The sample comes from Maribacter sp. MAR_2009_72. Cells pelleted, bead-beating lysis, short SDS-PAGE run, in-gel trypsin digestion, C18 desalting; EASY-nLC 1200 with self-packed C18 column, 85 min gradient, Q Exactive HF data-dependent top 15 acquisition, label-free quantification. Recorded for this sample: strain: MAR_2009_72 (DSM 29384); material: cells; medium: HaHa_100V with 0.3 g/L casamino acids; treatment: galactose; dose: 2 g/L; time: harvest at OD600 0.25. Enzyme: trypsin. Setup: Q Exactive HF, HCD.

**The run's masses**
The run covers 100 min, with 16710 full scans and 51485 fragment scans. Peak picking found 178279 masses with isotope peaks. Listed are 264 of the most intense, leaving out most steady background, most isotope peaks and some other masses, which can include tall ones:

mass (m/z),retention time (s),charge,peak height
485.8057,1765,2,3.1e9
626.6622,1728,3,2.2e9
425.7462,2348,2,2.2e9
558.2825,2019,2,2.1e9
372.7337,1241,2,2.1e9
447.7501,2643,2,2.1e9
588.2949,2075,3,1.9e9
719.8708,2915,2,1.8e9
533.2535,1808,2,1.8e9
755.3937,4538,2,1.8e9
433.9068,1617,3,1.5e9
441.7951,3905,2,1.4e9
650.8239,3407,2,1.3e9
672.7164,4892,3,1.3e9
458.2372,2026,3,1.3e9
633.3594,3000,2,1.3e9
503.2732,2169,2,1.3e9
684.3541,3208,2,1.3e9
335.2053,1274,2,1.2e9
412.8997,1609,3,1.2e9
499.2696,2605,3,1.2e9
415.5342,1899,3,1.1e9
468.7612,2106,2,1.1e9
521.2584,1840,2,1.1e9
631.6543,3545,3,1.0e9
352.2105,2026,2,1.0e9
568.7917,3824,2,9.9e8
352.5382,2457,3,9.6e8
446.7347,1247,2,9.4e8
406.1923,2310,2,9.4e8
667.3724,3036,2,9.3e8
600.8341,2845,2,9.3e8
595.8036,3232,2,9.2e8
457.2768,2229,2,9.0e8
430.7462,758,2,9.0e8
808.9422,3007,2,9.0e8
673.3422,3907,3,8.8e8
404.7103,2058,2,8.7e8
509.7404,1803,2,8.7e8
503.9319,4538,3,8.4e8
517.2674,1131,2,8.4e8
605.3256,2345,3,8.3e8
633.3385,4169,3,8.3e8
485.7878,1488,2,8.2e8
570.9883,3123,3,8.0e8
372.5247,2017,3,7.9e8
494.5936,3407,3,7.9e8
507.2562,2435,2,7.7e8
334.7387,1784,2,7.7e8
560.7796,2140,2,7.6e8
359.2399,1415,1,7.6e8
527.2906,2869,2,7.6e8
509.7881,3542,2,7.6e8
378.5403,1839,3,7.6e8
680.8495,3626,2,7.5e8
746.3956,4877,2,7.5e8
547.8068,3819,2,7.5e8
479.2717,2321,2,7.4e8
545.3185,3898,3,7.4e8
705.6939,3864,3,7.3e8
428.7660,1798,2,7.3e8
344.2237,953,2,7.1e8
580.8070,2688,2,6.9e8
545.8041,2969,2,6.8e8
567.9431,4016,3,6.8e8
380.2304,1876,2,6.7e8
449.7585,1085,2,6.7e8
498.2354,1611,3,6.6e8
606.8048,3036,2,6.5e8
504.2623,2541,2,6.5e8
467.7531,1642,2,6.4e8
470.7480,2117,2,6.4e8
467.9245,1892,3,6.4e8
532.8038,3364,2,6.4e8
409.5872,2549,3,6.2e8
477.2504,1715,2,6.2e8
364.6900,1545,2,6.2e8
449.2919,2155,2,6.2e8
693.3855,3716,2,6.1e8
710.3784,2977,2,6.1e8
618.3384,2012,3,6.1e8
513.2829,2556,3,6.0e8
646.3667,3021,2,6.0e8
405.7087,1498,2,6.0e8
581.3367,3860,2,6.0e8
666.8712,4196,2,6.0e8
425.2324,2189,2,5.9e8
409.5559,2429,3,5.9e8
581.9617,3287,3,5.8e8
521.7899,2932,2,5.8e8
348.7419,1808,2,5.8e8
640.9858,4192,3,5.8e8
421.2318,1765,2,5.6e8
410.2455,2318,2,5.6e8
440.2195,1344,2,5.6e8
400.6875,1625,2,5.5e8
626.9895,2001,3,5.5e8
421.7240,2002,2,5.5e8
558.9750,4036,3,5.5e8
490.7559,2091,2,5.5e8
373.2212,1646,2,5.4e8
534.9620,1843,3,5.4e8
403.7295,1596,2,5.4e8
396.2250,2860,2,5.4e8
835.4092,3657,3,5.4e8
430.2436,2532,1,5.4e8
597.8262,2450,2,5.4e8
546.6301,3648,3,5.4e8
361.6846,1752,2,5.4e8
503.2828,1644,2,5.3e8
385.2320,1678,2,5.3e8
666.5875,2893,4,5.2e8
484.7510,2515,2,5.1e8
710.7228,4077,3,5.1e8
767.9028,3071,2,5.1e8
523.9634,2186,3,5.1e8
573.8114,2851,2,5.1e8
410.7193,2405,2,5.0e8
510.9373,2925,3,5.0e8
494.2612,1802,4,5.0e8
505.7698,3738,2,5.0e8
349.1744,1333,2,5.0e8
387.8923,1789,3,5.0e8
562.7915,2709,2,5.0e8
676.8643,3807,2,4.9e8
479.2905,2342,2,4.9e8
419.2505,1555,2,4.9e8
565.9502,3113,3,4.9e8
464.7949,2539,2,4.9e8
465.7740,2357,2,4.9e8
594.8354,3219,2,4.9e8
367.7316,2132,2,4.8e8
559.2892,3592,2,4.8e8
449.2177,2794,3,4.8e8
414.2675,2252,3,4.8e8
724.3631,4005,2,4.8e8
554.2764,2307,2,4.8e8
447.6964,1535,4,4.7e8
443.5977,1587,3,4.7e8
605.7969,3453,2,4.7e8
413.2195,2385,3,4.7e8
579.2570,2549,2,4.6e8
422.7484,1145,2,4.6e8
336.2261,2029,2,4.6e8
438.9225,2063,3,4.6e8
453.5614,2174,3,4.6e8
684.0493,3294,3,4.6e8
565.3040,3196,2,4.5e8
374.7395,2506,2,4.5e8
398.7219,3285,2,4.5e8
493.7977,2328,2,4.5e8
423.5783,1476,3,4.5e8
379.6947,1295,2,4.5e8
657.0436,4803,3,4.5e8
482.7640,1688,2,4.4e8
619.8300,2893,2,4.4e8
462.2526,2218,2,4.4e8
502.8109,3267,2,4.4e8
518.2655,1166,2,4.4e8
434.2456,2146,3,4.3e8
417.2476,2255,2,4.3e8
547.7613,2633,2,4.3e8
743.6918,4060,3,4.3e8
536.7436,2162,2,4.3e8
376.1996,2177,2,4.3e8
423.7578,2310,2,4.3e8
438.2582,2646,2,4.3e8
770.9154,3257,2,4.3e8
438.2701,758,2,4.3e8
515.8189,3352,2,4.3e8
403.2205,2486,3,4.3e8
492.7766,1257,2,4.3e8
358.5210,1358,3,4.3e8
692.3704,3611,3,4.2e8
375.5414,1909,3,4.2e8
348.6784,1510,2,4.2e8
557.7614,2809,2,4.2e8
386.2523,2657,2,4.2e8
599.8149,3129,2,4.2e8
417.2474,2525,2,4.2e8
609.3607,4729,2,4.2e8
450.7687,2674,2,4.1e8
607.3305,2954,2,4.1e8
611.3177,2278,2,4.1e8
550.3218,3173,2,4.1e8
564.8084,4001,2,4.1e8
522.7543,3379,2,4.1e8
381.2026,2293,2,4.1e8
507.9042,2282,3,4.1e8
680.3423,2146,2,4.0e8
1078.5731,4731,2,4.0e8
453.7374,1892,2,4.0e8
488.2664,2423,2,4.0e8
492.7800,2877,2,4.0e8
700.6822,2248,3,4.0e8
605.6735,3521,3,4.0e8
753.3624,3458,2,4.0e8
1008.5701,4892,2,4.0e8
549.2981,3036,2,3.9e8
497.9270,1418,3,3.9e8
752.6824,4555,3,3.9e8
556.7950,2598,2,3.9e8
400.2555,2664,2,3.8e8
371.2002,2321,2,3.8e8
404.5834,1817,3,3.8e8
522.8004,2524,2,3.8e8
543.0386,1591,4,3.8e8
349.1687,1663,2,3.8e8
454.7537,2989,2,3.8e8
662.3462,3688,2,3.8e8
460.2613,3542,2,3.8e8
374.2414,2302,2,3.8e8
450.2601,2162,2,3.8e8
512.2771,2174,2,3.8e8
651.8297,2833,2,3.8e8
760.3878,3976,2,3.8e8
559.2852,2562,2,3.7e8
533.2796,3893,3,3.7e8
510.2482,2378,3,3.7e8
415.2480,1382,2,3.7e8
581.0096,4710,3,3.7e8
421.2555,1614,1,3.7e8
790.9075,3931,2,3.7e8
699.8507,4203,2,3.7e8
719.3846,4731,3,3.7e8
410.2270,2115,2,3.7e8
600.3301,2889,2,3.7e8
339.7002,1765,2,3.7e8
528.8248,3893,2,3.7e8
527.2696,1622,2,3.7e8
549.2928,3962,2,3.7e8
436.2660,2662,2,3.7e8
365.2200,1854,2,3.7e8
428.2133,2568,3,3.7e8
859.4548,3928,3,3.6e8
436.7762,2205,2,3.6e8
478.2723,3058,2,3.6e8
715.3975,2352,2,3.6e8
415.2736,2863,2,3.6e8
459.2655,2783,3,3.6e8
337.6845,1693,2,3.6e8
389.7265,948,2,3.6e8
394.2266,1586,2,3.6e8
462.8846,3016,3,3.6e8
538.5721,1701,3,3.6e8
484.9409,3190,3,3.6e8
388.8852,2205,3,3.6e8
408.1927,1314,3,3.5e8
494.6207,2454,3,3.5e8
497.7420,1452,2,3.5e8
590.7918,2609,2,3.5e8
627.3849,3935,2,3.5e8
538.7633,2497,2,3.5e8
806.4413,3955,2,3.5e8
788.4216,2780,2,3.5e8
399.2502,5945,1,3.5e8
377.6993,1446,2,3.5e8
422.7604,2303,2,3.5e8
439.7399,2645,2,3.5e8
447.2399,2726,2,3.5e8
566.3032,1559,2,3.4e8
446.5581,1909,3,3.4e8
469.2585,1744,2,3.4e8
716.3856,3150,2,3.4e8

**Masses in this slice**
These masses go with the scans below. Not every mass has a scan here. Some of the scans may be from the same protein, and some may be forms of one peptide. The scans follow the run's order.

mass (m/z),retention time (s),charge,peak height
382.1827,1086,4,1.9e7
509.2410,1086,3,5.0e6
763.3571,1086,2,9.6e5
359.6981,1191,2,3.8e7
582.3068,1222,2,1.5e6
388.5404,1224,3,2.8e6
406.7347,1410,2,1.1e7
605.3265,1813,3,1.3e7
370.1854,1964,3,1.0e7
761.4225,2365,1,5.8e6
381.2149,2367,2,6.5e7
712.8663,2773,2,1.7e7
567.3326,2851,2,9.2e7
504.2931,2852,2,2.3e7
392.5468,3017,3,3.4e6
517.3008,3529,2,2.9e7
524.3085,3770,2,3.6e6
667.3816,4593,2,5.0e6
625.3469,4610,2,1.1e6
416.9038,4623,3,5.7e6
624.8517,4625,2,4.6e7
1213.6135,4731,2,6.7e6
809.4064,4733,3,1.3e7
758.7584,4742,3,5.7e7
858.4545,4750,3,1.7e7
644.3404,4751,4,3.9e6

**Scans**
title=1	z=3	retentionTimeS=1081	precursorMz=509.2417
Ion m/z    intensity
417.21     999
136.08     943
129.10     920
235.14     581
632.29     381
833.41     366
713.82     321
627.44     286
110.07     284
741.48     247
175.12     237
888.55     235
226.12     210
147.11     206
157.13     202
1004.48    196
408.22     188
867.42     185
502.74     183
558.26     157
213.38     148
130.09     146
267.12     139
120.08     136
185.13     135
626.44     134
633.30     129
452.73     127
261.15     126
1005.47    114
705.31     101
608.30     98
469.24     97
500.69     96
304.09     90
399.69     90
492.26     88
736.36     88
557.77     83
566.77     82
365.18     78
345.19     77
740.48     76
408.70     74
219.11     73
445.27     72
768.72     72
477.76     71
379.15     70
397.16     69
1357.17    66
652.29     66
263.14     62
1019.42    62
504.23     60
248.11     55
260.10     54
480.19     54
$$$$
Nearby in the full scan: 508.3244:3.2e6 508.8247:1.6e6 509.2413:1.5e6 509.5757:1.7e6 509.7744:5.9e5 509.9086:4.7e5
Candidates, best first:
1. VYMQHSKEDFNK - 0.99
Peak annotations:
110.07  Imm-H
120.08  Imm-F
129.10  y1-H2O
130.09  y1-NH3
136.08  Imm-Y
147.11  y1
235.14  a2
260.10  internal-MQ
261.15  y2
263.14  b2
397.16  internal-MQH
408.22  y3
502.74  y8++
504.23  b4-H2O
557.77  y9-H2O++
558.26  y9-NH3++
566.77  y9++
632.29  y10++
652.29  y5
705.31  y11-NH3++
713.82  y11++
867.42  y7
1004.48  y8

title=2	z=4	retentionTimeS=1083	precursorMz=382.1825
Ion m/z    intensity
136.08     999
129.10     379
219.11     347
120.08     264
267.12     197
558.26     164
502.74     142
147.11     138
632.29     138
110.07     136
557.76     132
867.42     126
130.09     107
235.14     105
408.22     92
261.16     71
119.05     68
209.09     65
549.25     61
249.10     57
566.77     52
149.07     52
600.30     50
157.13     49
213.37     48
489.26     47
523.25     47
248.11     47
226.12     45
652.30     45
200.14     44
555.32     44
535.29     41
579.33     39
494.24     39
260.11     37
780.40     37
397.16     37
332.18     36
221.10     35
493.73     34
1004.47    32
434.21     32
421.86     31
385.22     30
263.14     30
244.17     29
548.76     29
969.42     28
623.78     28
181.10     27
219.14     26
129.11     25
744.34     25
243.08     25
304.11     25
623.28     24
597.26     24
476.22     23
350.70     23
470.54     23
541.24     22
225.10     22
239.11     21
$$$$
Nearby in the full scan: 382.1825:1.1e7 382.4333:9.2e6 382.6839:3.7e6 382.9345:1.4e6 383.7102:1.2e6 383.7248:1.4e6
Same neutral mass as scan 1, in a different charge state and at about the same time. Shared peaks include that scan's y2, y3, y5, y7, y8, y8++, y9++ and y10++.
Candidates, best first:
1. VYMQHSKEDFNK - 0.99
Peak annotations:
110.07  Imm-H
120.08  Imm-F
129.10  y1-H2O
130.09  y1-NH3
136.08  Imm-Y
147.11  y1
225.10  internal-HS
235.14  a2
260.11  internal-MQ
261.16  y2
263.14  b2
397.16  internal-MQH
408.22  y3
421.86  y10+++
434.21  y7++
476.22  y11+++
493.73  y8-H2O++
494.24  y8-NH3++
502.74  y8++
523.25  y4
557.76  y9-H2O++
558.26  y9-NH3++
566.77  y9++
623.28  y10-H2O++
623.78  y10-NH3++
632.29  y10++
652.30  y5
780.40  y6
867.42  y7
1004.47  y8

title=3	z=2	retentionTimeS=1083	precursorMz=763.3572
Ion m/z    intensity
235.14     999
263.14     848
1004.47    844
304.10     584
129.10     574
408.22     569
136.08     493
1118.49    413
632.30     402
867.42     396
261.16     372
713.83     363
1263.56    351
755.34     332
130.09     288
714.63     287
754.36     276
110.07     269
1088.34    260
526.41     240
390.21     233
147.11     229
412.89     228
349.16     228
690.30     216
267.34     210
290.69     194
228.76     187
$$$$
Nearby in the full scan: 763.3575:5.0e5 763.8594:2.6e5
The same neutral mass as scan 2, in a different charge state and at about the same time. Recurring here: that scan's b2, y1, y2, y3, y7, y8 and y10++.
Candidates, best first:
1. VYMQHSKEDFNK - 0.99
Peak annotations:
110.07  Imm-H
129.10  y1-H2O
130.09  y1-NH3
136.08  Imm-Y
147.11  y1
235.14  a2
261.16  y2
263.14  b2
408.22  y3
632.30  y10++
690.30  b11++
713.83  y11++
754.36  prec-H2O++
867.42  y7
1004.47  y8
1118.49  b9
1263.56  y10

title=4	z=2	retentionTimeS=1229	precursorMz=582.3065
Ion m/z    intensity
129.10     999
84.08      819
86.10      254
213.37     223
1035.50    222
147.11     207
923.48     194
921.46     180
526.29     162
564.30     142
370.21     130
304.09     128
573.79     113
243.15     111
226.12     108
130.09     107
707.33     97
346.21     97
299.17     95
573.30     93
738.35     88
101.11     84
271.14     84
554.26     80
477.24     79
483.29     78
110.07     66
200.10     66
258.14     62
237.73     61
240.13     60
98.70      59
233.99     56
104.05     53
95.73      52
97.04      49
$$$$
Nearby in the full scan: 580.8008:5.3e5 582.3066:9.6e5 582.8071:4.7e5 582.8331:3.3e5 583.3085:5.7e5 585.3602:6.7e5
Candidates, best first:
1. KNTLTEMAQK - 0.99
Peak annotations:
84.08  Imm-K-NH3
86.10  Imm-L/I
101.11  a1
104.05  Imm-M
129.10  y1-H2O
130.09  y1-NH3
147.11  y1
226.12  b2-NH3
243.15  b2
258.14  y2-NH3
346.21  y3
477.24  y4
573.30  prec-H2O++
573.79  prec-NH3++
707.33  y6
921.46  y8
1035.50  y9

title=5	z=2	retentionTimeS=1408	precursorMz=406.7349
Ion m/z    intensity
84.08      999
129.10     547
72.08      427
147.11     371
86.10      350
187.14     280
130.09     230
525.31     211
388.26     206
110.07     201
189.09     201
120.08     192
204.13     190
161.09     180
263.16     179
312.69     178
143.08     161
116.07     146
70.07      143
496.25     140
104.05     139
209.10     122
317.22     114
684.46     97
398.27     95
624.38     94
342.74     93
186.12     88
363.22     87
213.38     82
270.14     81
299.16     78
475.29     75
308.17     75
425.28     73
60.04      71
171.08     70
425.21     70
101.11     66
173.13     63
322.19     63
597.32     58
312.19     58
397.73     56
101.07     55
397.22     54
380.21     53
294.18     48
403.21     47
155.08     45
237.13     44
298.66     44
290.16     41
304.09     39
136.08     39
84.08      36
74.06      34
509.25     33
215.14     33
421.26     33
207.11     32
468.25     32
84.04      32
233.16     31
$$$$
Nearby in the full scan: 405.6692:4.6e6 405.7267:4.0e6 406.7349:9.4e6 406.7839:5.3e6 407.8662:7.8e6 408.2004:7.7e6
Candidates, best first:
1. STVHAIGK - 0.99
Peak annotations:
60.04  a1
72.08  Imm-V
74.06  Imm-T
84.08  Imm-K-NH3
86.10  Imm-L/I
101.11  Imm-K
110.07  Imm-H
129.10  y1-H2O
130.09  y1-NH3
147.11  y1
161.09  a2
171.08  b2-H2O
186.12  y2-H2O
189.09  b2
204.13  y2
209.10  internal-HA
237.13  internal-VH
263.16  y5++
270.14  b3-H2O
308.17  internal-VHA
312.69  y6++
317.22  y3
322.19  internal-HAI
363.22  y7++
388.26  y4
397.22  a4
397.73  prec-H2O++
425.21  b4
496.25  b5
525.31  y5
624.38  y6

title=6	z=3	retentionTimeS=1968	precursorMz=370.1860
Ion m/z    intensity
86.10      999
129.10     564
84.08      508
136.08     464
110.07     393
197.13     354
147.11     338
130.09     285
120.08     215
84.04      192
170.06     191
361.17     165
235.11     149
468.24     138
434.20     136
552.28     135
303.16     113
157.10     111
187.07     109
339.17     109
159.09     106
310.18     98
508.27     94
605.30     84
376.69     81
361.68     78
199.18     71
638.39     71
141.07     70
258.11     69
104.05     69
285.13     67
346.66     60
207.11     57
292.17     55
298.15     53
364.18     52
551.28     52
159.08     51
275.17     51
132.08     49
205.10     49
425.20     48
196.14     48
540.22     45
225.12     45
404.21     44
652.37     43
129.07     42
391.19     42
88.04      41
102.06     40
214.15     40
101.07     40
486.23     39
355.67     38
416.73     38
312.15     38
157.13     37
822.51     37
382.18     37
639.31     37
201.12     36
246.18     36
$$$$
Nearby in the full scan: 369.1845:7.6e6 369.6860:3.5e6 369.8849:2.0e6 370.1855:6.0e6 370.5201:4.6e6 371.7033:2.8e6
Candidates, best first:
1. QLDFHSAYK - 0.99
Peak annotations:
84.04  Imm-Q-NH3
84.08  Imm-K-NH3
86.10  Imm-L/I
88.04  Imm-D
101.07  a1
110.07  Imm-H
120.08  Imm-F
129.10  y1-H2O
130.09  y1-NH3
136.08  Imm-Y
141.07  internal-SA-H2O
147.11  y1
159.08  internal-SA
207.11  internal-AY-CO
214.15  a2
225.12  b2-NH3
235.11  internal-AY
285.13  internal-FH
292.17  y2-H2O
303.16  y5++
310.18  y2
312.15  b5-H2O++
339.17  b3-H2O
355.67  b6-H2O++
364.18  prec-H2O+++
376.69  y6++
391.19  b7-H2O++
425.20  y7-H2O++
434.20  y7++
468.24  y4
486.23  b4-H2O
605.30  y5

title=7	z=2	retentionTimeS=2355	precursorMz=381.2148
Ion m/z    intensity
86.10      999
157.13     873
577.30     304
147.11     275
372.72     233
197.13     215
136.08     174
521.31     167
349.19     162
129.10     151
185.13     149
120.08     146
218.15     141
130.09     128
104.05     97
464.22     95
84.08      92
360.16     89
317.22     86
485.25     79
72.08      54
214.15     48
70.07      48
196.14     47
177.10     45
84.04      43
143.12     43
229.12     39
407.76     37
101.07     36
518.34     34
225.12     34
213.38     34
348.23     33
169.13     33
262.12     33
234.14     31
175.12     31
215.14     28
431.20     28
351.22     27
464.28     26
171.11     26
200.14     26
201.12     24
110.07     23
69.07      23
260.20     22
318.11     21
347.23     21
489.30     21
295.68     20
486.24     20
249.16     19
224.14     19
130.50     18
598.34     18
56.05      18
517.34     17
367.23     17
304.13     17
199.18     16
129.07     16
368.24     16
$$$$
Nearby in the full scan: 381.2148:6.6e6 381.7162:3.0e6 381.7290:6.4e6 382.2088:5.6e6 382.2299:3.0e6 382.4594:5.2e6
Candidates, best first:
1. AILDMAK - 0.98
Peak annotations:
84.08  Imm-K-NH3
86.10  Imm-L/I
104.05  Imm-M
129.10  y1-H2O
130.09  y1-NH3
147.11  y1
157.13  a2
185.13  b2
200.14  y2-H2O
201.12  y2-NH3
218.15  y2
229.12  internal-LD
318.11  internal-DMA
349.19  y3
360.16  internal-LDM
431.20  internal-LDMA
464.22  y4
577.30  y5

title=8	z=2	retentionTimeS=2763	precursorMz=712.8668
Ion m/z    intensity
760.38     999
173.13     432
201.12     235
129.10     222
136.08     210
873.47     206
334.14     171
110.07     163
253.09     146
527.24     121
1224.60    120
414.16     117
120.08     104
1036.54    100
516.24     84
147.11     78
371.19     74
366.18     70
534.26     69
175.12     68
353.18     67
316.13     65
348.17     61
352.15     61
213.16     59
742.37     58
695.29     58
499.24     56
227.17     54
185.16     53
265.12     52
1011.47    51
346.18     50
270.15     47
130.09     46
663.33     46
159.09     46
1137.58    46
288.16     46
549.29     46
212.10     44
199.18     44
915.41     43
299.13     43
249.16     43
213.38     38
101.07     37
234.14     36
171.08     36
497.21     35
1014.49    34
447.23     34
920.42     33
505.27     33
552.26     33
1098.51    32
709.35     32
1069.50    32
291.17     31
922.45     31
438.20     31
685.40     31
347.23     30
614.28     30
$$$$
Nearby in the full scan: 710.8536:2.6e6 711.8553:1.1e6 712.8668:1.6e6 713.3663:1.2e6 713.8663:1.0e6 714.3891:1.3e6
Candidates, best first:
1. SLSTYIPNSDISK - 0.99
Peak annotations:
129.10  y1-H2O
130.09  y1-NH3
136.08  Imm-Y
147.11  y1
173.13  a2
201.12  b2
212.10  internal-PN
234.14  y2
265.12  internal-TY
270.15  b3-H2O
288.16  b3
299.13  internal-PNS
334.14  internal-STY-H2O
347.23  y3
352.15  internal-STY
371.19  b4-H2O
414.16  internal-PNSD
527.24  internal-PNSDI
534.26  b5-H2O
549.29  y5
614.28  internal-PNSDIS
663.33  y6
742.37  y7-H2O
760.38  y7
873.47  y8
1036.54  y9
1137.58  y10
1224.60  y11

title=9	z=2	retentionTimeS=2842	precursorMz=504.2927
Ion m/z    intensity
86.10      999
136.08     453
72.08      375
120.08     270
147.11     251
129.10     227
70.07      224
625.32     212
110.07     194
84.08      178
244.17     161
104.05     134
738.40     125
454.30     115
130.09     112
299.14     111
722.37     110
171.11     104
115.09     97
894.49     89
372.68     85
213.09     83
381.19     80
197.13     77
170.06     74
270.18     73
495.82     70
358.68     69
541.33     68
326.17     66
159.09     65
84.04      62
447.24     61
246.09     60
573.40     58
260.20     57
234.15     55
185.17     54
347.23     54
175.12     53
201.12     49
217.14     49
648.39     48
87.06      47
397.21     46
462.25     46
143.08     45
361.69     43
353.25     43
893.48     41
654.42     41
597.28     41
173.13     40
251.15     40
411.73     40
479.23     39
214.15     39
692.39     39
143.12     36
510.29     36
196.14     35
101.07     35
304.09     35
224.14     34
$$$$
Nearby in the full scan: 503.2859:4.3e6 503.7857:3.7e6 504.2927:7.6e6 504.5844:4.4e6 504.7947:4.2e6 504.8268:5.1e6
Candidates, best first:
1. LGVIYDSLK - 0.99
Peak annotations:
72.08  Imm-V
84.08  Imm-K-NH3
86.10  Imm-L/I
129.10  y1-H2O
130.09  y1-NH3
136.08  Imm-Y
143.12  a2
147.11  y1
171.11  b2
173.13  internal-SL-CO
201.12  internal-SL
260.20  y2
270.18  b3
347.23  y3
462.25  y4
625.32  y5
738.40  y6
894.49  y8

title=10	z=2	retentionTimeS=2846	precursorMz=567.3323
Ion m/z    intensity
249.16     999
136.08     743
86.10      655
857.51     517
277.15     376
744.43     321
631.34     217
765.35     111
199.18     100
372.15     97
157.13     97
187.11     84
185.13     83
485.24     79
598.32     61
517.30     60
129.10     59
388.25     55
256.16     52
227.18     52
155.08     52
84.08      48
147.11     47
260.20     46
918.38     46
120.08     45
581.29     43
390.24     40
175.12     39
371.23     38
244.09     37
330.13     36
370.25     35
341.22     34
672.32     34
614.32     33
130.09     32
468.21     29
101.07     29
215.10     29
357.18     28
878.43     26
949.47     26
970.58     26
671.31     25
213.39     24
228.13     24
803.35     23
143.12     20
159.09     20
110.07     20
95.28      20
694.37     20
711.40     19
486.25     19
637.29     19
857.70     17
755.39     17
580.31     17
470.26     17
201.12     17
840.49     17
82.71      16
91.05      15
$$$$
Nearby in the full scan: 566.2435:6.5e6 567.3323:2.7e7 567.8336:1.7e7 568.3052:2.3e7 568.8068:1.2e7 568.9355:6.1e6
Candidates, best first:
1. YIILNEQLK - 0.99
Peak annotations:
84.08  Imm-K-NH3
86.10  Imm-L/I
101.07  Imm-Q
129.10  y1-H2O
130.09  y1-NH3
136.08  Imm-Y
147.11  y1
199.18  internal-II-CO
227.18  internal-II
228.13  internal-LN
244.09  internal-NE
249.16  a2
260.20  y2
277.15  b2
341.22  internal-ILN
357.18  internal-LNE
370.25  y3-H2O
371.23  y3-NH3
372.15  internal-NEQ
388.25  y3
390.24  b3
470.26  internal-ILNE
485.24  internal-LNEQ
517.30  y4
614.32  y5-NH3
631.34  y5
744.43  y6
840.49  y7-NH3
857.51  y7
970.58  y8
Probably mixed in: ALAIGADEAFR, 2+, precursor 567.30. Ions: y1 175.12, b2 185.13, b3 256.16, y5 637.29, y7 765.35, y9 949.47

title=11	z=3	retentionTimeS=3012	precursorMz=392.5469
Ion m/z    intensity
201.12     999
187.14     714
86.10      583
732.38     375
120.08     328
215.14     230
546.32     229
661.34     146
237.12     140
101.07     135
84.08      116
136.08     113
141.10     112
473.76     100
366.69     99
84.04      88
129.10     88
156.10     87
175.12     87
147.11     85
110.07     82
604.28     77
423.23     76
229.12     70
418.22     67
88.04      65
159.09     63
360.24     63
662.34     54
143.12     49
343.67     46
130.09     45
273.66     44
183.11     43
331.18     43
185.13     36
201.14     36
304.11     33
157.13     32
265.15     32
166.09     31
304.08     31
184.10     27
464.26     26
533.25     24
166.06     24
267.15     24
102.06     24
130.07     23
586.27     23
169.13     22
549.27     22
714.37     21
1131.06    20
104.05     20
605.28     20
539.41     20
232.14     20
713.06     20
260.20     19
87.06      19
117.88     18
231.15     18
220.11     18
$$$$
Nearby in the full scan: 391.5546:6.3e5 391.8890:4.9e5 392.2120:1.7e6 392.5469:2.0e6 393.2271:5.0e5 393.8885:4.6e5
Candidates, best first:
1. DITLADWGRK selected as M+1 - 0.99
Peak annotations:
84.08  Imm-K-NH3
86.10  Imm-L/I
88.04  a1
129.10  y1-H2O
130.09  y1-NH3
147.11  y1
157.13  internal-LA-CO
159.09  Imm-W
185.13  internal-LA
187.14  internal-IT-CO
201.12  a2
215.14  internal-IT
229.12  b2
265.15  y4-NH3++
273.66  y4++
331.18  y5++
360.24  y3
366.69  y6++
423.23  y7++
473.76  y8++
546.32  y4
661.34  y5
714.37  y6-H2O
732.38  y6

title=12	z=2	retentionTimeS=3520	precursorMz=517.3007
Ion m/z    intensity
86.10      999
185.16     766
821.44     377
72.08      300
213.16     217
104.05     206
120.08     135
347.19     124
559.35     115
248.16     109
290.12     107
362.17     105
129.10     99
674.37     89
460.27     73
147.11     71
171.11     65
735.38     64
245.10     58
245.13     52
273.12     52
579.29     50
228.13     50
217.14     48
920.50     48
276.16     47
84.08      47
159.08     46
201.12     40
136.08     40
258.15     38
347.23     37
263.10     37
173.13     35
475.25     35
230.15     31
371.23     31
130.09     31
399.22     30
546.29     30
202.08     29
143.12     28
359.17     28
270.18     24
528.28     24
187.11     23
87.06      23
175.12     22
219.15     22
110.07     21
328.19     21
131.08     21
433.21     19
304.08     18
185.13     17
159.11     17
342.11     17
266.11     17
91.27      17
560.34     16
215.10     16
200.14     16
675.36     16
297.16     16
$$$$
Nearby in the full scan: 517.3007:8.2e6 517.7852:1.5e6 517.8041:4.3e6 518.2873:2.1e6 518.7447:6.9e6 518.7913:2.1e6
Candidates, best first:
1. IVFDVLAEK - 0.99
Peak annotations:
72.08  Imm-V
84.08  Imm-K-NH3
86.10  Imm-L/I
120.08  Imm-F
129.10  y1-H2O
130.09  y1-NH3
147.11  y1
185.13  internal-LA
185.16  a2
187.11  internal-DV-CO
213.16  b2
215.10  internal-DV
258.15  y2-H2O
263.10  internal-FD
276.16  y2
328.19  internal-DVL
347.19  y3
362.17  internal-VFD
399.22  internal-DVLA
460.27  y4
475.25  b4
559.35  y5
674.37  y6
821.44  y7
920.50  y8

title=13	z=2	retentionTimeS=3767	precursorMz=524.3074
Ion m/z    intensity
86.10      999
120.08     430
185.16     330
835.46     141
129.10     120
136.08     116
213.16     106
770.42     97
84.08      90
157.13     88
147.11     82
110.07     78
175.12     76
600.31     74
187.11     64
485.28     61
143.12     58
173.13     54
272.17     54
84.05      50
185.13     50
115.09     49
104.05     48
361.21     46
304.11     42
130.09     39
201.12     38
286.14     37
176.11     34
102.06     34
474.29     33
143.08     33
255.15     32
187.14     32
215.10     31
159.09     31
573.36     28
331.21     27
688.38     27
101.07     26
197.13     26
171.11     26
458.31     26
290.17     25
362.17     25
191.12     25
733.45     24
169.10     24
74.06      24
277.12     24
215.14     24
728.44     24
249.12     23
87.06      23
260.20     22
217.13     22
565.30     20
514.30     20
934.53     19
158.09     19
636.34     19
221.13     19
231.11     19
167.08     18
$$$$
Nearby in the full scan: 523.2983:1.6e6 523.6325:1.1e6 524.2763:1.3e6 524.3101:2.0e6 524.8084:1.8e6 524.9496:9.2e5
Compared with scan 12, the neutral mass is about 14.01 Da heavier. Shared peaks include scan 12's b2 and y1. Moved by the same mass: that scan's y2 to 290.17, y3 to 361.21, y4 to 474.29, y5 to 573.36, y6 to 688.38.
Candidates, best first:
1. IVFDVLAE[Methyl]K - 0.90
Peak annotations:
84.08  Imm-K-NH3
86.10  Imm-L/I
120.08  Imm-F
129.10  y1-H2O
130.09  y1-NH3
147.11  y1
157.13  internal-LA-CO
185.13  internal-LA
185.16  a2
187.11  internal-DV-CO
213.16  b2
215.10  internal-DV
290.17  y2
361.21  y3
362.17  internal-VFD
474.29  y4
573.36  y5
688.38  y6
835.46  y7
934.53  y8

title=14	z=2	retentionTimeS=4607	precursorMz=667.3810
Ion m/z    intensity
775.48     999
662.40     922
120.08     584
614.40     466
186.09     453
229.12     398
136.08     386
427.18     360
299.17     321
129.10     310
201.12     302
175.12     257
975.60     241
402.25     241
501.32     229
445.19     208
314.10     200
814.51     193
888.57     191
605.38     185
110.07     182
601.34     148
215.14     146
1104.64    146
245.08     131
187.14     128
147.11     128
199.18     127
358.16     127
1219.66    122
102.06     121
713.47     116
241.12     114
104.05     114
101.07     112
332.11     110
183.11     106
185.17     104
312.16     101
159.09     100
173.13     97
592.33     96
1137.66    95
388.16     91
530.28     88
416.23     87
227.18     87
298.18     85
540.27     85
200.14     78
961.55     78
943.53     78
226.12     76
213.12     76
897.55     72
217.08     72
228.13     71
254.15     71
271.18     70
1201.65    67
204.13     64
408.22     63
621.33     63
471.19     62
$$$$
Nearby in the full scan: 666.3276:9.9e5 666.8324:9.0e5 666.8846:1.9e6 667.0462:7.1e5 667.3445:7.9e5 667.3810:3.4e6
Candidates, best first:
1. IDESIIGGFILR selected as M+1 - 0.99
Peak annotations:
102.06  Imm-E
120.08  Imm-F
175.12  y1
199.18  internal-II-CO
201.12  a2
217.08  internal-ES
227.18  internal-II
228.13  internal-IGG
229.12  b2
245.08  internal-DE
271.18  y2-NH3
314.10  internal-DES-H2O
332.11  internal-DES
358.16  b3
427.18  b4-H2O
445.19  b4
540.27  b5-H2O
601.34  y11-H2O++
605.38  y5
662.40  y6
775.48  y7
888.57  y8
975.60  y9
1104.64  y10
1201.65  y11-H2O
1219.66  y11

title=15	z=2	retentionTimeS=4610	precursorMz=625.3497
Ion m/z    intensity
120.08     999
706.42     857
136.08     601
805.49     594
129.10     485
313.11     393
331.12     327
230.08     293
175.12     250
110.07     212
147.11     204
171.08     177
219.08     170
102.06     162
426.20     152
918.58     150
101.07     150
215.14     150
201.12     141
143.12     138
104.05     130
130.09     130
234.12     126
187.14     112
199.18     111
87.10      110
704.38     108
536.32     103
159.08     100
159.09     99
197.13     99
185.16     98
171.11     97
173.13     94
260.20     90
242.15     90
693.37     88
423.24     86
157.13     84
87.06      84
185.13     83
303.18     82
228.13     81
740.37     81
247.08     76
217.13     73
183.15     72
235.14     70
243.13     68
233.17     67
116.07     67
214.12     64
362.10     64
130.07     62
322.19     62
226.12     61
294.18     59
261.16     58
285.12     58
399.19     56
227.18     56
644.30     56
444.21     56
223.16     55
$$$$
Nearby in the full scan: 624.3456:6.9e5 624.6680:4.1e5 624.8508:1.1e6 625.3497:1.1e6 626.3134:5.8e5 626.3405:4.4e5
Candidates, best first:
1. DNTLVGLITFR selected as M+1 - 0.99
Peak annotations:
87.06  Imm-N
120.08  Imm-F
143.12  internal-GL-CO
171.11  internal-GL
175.12  y1
187.14  internal-TL-CO
197.13  internal-TL-H2O
199.18  internal-LI-CO
215.14  internal-TL
227.18  internal-LI
230.08  b2
313.11  b3-H2O
322.19  y2
331.12  b3
423.24  y3
426.20  b4-H2O
444.21  b4
536.32  y4
706.42  y6
805.49  y7
918.58  y8

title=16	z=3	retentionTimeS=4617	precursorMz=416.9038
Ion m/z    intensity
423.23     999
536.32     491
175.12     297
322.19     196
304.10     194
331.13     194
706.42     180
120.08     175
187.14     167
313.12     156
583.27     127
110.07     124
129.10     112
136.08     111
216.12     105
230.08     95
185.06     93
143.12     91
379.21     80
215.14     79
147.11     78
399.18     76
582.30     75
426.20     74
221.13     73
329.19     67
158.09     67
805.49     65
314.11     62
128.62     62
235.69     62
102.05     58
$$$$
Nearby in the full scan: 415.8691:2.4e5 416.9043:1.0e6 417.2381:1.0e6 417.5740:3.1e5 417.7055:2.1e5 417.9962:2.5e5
Candidates, best first:
1. DNTLVGLITFR - 0.99
Peak annotations:
120.08  Imm-F
158.09  y1-NH3
175.12  y1
187.14  internal-TL-CO
215.14  internal-TL
230.08  b2
313.12  b3-H2O
322.19  y2
331.13  b3
423.23  y3
426.20  b4-H2O
536.32  y4
583.27  b6-NH3
706.42  y6
805.49  y7

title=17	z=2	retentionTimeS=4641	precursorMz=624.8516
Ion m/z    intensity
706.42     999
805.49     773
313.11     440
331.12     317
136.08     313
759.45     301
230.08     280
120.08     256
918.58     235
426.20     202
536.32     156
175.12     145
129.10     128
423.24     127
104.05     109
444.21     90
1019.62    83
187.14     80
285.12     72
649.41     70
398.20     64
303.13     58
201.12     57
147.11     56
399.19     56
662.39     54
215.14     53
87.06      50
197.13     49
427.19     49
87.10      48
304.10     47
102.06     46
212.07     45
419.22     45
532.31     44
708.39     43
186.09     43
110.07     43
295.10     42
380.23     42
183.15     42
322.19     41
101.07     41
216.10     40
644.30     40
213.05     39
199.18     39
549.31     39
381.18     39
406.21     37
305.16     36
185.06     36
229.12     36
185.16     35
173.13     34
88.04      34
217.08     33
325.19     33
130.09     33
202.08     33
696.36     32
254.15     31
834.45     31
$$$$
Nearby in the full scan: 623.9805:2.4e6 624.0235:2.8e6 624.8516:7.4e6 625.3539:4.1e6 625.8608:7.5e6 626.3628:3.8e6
Same neutral mass as scan 16, in a different charge state and at about the same time. Shared peaks include that scan's b2, b3, y1, y2, y3, y4, y6 and y7.
Candidates, best first:
1. DNTLVGLITFR - 0.99
Peak annotations:
87.06  Imm-N
88.04  a1
120.08  Imm-F
175.12  y1
187.14  internal-TL-CO
197.13  internal-TL-H2O
202.08  a2
212.07  b2-H2O
213.05  b2-NH3
215.14  internal-TL
216.10  internal-NT
230.08  b2
303.13  a3
305.16  y2-NH3
313.11  b3-H2O
322.19  y2
331.12  b3
406.21  y3-NH3
423.24  y3
426.20  b4-H2O
444.21  b4
536.32  y4
696.36  b7-NH3
706.42  y6
805.49  y7
918.58  y8
1019.62  y9

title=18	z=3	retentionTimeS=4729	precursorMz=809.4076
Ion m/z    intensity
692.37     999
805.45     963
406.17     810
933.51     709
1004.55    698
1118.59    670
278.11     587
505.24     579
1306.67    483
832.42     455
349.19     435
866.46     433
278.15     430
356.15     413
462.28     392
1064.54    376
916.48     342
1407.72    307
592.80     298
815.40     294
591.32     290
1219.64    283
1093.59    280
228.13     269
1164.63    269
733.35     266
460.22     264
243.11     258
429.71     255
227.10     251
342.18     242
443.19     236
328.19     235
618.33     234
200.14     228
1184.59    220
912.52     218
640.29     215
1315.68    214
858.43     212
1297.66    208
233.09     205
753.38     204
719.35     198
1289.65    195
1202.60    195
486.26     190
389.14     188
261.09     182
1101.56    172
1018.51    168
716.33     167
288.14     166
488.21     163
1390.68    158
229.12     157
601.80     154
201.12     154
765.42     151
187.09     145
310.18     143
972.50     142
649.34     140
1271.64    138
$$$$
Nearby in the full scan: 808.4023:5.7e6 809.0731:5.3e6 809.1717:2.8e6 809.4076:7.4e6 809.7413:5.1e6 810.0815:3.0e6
Candidates, best first:
1. YNQVIDVWTSTNAQLTELAMK selected as M+1 - 0.99
Peak annotations:
200.14  internal-QV-CO
201.12  internal-ID-CO
228.13  internal-QV
229.12  internal-ID
243.11  internal-NQ
261.09  b2-NH3
278.11  b2
278.15  y2
288.14  internal-WT
328.19  internal-VID
342.18  internal-NQV
349.19  y3
389.14  b3-NH3
406.17  b3
462.28  y4
488.21  b4-NH3
505.24  b4
591.32  y5
601.80  y11-NH3++
618.33  b5
692.37  y6
733.35  b6
805.45  y7
815.40  b7-NH3
832.42  b7
916.48  y8-NH3
933.51  y8
1004.55  y9
1018.51  b8
1101.56  y10-NH3
1118.59  y10
1202.60  y11-NH3
1219.64  y11
1289.65  y12-NH3
1306.67  y12
1390.68  y13-NH3
1407.72  y13

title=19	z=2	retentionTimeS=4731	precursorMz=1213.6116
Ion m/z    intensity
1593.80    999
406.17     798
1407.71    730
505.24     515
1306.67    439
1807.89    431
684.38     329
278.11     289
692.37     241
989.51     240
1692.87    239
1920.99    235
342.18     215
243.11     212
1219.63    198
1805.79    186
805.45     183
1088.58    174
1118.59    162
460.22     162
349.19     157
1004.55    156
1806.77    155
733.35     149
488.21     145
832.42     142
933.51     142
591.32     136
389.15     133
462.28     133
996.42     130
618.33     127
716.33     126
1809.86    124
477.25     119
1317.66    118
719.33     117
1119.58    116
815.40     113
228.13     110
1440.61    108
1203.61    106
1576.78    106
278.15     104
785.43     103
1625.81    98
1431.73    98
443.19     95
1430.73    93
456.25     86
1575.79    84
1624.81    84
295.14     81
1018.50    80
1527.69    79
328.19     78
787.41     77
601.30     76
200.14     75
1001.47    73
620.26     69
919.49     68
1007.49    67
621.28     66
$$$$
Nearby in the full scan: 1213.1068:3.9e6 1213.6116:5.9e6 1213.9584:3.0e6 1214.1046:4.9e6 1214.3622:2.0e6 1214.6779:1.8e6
Candidates, best first:
1. YNQVIDVWTSTNAQLTELAMK selected as M+1 - 0.99
Peak annotations:
200.14  internal-QV-CO
228.13  internal-QV
243.11  internal-NQ
278.11  b2
278.15  y2
328.19  internal-VID
342.18  internal-NQV
349.19  y3
389.15  b3-NH3
406.17  b3
456.25  internal-QVID
462.28  y4
477.25  a4
488.21  b4-NH3
505.24  b4
591.32  y5
601.30  b5-NH3
618.33  b5
692.37  y6
716.33  b6-NH3
733.35  b6
805.45  y7
815.40  b7-NH3
832.42  b7
933.51  y8
1001.47  b8-NH3
1004.55  y9
1018.50  b8
1118.59  y10
1219.63  y11
1306.67  y12
1407.71  y13
1575.79  y14-H2O
1576.78  y14-H2O M+1
1593.80  y14
1692.87  y15
1807.89  y16
1920.99  y17

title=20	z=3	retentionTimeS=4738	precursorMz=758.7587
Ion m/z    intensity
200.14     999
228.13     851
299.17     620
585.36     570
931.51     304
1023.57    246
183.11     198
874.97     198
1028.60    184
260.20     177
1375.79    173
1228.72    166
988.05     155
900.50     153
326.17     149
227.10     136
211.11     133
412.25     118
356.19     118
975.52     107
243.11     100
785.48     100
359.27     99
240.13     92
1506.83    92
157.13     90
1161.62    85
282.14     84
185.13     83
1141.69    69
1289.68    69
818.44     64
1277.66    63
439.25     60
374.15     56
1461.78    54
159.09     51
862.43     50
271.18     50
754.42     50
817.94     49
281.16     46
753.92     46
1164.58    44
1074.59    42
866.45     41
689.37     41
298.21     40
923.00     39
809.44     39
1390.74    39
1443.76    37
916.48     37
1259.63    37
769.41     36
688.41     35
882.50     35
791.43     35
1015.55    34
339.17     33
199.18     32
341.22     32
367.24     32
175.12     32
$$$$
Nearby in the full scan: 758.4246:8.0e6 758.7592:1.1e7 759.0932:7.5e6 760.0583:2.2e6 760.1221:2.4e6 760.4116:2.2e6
Candidates, best first:
1. NLAILNQMFSIKDSIPEVLK selected as M+1 - 0.99
Peak annotations:
157.13  internal-LA-CO
185.13  internal-LA
200.14  a2
211.11  b2-NH3
227.10  internal-PE
228.13  b2
243.11  internal-NQ
260.20  y2
271.18  a3
281.16  b3-H2O
282.14  b3-NH3
298.21  internal-LAI
299.17  b3
326.17  internal-PEV
341.22  internal-ILN
356.19  internal-LNQ
359.27  y3
374.15  internal-NQM
412.25  b4
439.25  internal-IPEV
585.36  y5
753.92  y13++
754.42  y13++ M+1
785.48  y7
809.44  y14-NH3++
817.94  y14++
818.44  y14++ M+1
866.45  y15-NH3++
874.97  y15++
882.50  y8-H2O
900.50  y8
923.00  y16-NH3++
931.51  y16++
988.05  y17++
1023.57  y18++
1028.60  y9
1141.69  y10
1228.72  y11
1375.79  y12
1506.83  y13

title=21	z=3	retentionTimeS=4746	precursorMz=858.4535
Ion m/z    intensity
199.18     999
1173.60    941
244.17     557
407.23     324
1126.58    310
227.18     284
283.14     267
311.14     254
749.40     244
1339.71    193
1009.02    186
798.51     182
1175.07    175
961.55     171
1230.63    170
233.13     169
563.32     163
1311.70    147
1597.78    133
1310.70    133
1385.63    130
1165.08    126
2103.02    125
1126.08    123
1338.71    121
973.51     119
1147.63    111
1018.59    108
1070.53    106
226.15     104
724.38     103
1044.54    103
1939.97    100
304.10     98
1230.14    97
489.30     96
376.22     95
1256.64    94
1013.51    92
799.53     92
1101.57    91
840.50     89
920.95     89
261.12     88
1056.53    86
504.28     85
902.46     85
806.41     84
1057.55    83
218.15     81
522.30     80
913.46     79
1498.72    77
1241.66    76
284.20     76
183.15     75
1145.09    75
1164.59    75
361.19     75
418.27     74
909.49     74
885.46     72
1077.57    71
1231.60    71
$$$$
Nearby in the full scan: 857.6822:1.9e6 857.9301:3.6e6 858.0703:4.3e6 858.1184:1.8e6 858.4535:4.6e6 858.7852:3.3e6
Candidates, best first:
1. IIGSNAAEELRDNLDLVWGVYPK selected as M+1 - 0.99
Peak annotations:
199.18  a2
226.15  y2-H2O
227.18  b2
233.13  internal-YP-CO
244.17  y2
261.12  internal-YP
284.20  b3
407.23  y3
563.32  y5
749.40  y6
806.41  b15++
961.55  y8
973.51  y16++
1009.02  y17++
1044.54  y18++
1101.57  y19++
1145.09  y20++
1164.59  y21-H2O++
1165.08  b21++
1173.60  y21++
1230.14  y22++
1230.63  y22++ M+1

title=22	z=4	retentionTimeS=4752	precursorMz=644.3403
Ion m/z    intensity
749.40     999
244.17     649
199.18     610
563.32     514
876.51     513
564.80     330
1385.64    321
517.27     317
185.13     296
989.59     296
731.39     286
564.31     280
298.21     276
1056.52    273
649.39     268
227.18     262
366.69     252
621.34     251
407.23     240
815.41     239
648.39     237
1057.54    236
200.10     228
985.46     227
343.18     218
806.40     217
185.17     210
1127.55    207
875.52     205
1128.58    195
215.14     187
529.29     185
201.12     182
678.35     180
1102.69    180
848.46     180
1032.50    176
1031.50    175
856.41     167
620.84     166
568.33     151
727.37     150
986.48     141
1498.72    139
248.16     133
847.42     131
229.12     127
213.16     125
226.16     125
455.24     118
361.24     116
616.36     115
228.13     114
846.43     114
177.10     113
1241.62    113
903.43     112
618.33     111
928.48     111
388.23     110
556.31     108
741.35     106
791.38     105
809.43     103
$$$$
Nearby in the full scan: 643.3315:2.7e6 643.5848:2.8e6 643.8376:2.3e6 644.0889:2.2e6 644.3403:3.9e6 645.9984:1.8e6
Candidates, best first:
1. IIGSNAAEELRDNLDLVWGVYPK selected as M+2 - 0.85
Peak annotations:
199.18  a2
226.16  y2-H2O
227.18  b2
244.17  y2
343.18  internal-VWG
366.69  y6-NH3++
407.23  y3
556.31  b6
563.32  y5
749.40  y6
806.40  b15++
848.46  y7

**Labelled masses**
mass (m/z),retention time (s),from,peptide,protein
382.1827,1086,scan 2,VYMQHSKEDFNK,-
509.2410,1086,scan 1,VYMQHSKEDFNK,-
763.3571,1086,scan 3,VYMQHSKEDFNK,-
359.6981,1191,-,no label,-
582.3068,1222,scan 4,KNTLTEMAQK,-
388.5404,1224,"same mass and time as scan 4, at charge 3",KNTLTEMAQK,-
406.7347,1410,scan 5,STVHAIGK,-
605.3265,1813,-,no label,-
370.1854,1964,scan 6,QLDFHSAYK,-
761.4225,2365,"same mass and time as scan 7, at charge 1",AILDMAK,atpH
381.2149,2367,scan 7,AILDMAK,atpH
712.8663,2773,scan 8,SLSTYIPNSDISK,-
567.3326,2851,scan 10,YIILNEQLK,atpH
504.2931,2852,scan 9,LGVIYDSLK,-
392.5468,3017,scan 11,DITLADWGRK selected as M+1,-
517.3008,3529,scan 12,IVFDVLAEK,-
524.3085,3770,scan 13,IVFDVLAE[Methyl]K,-
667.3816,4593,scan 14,IDESIIGGFILR selected as M+1,atpH
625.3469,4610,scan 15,DNTLVGLITFR selected as M+1,-
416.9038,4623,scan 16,DNTLVGLITFR,-
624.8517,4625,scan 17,DNTLVGLITFR,-
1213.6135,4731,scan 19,YNQVIDVWTSTNAQLTELAMK selected as M+1,-
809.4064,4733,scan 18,YNQVIDVWTSTNAQLTELAMK selected as M+1,-
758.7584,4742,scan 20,NLAILNQMFSIKDSIPEVLK selected as M+1,-
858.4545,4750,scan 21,IIGSNAAEELRDNLDLVWGVYPK selected as M+1,-
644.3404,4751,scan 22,IIGSNAAEELRDNLDLVWGVYPK selected as M+2,-

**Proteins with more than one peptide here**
- Scans 7, 10 and 14: 3 peptides of ATP synthase subunit delta (atpH, A0ABY0UWZ8, Maribacter dokdonensis). These scans cover residues 13-19, 96-104 and 143-154 of its 179 residues.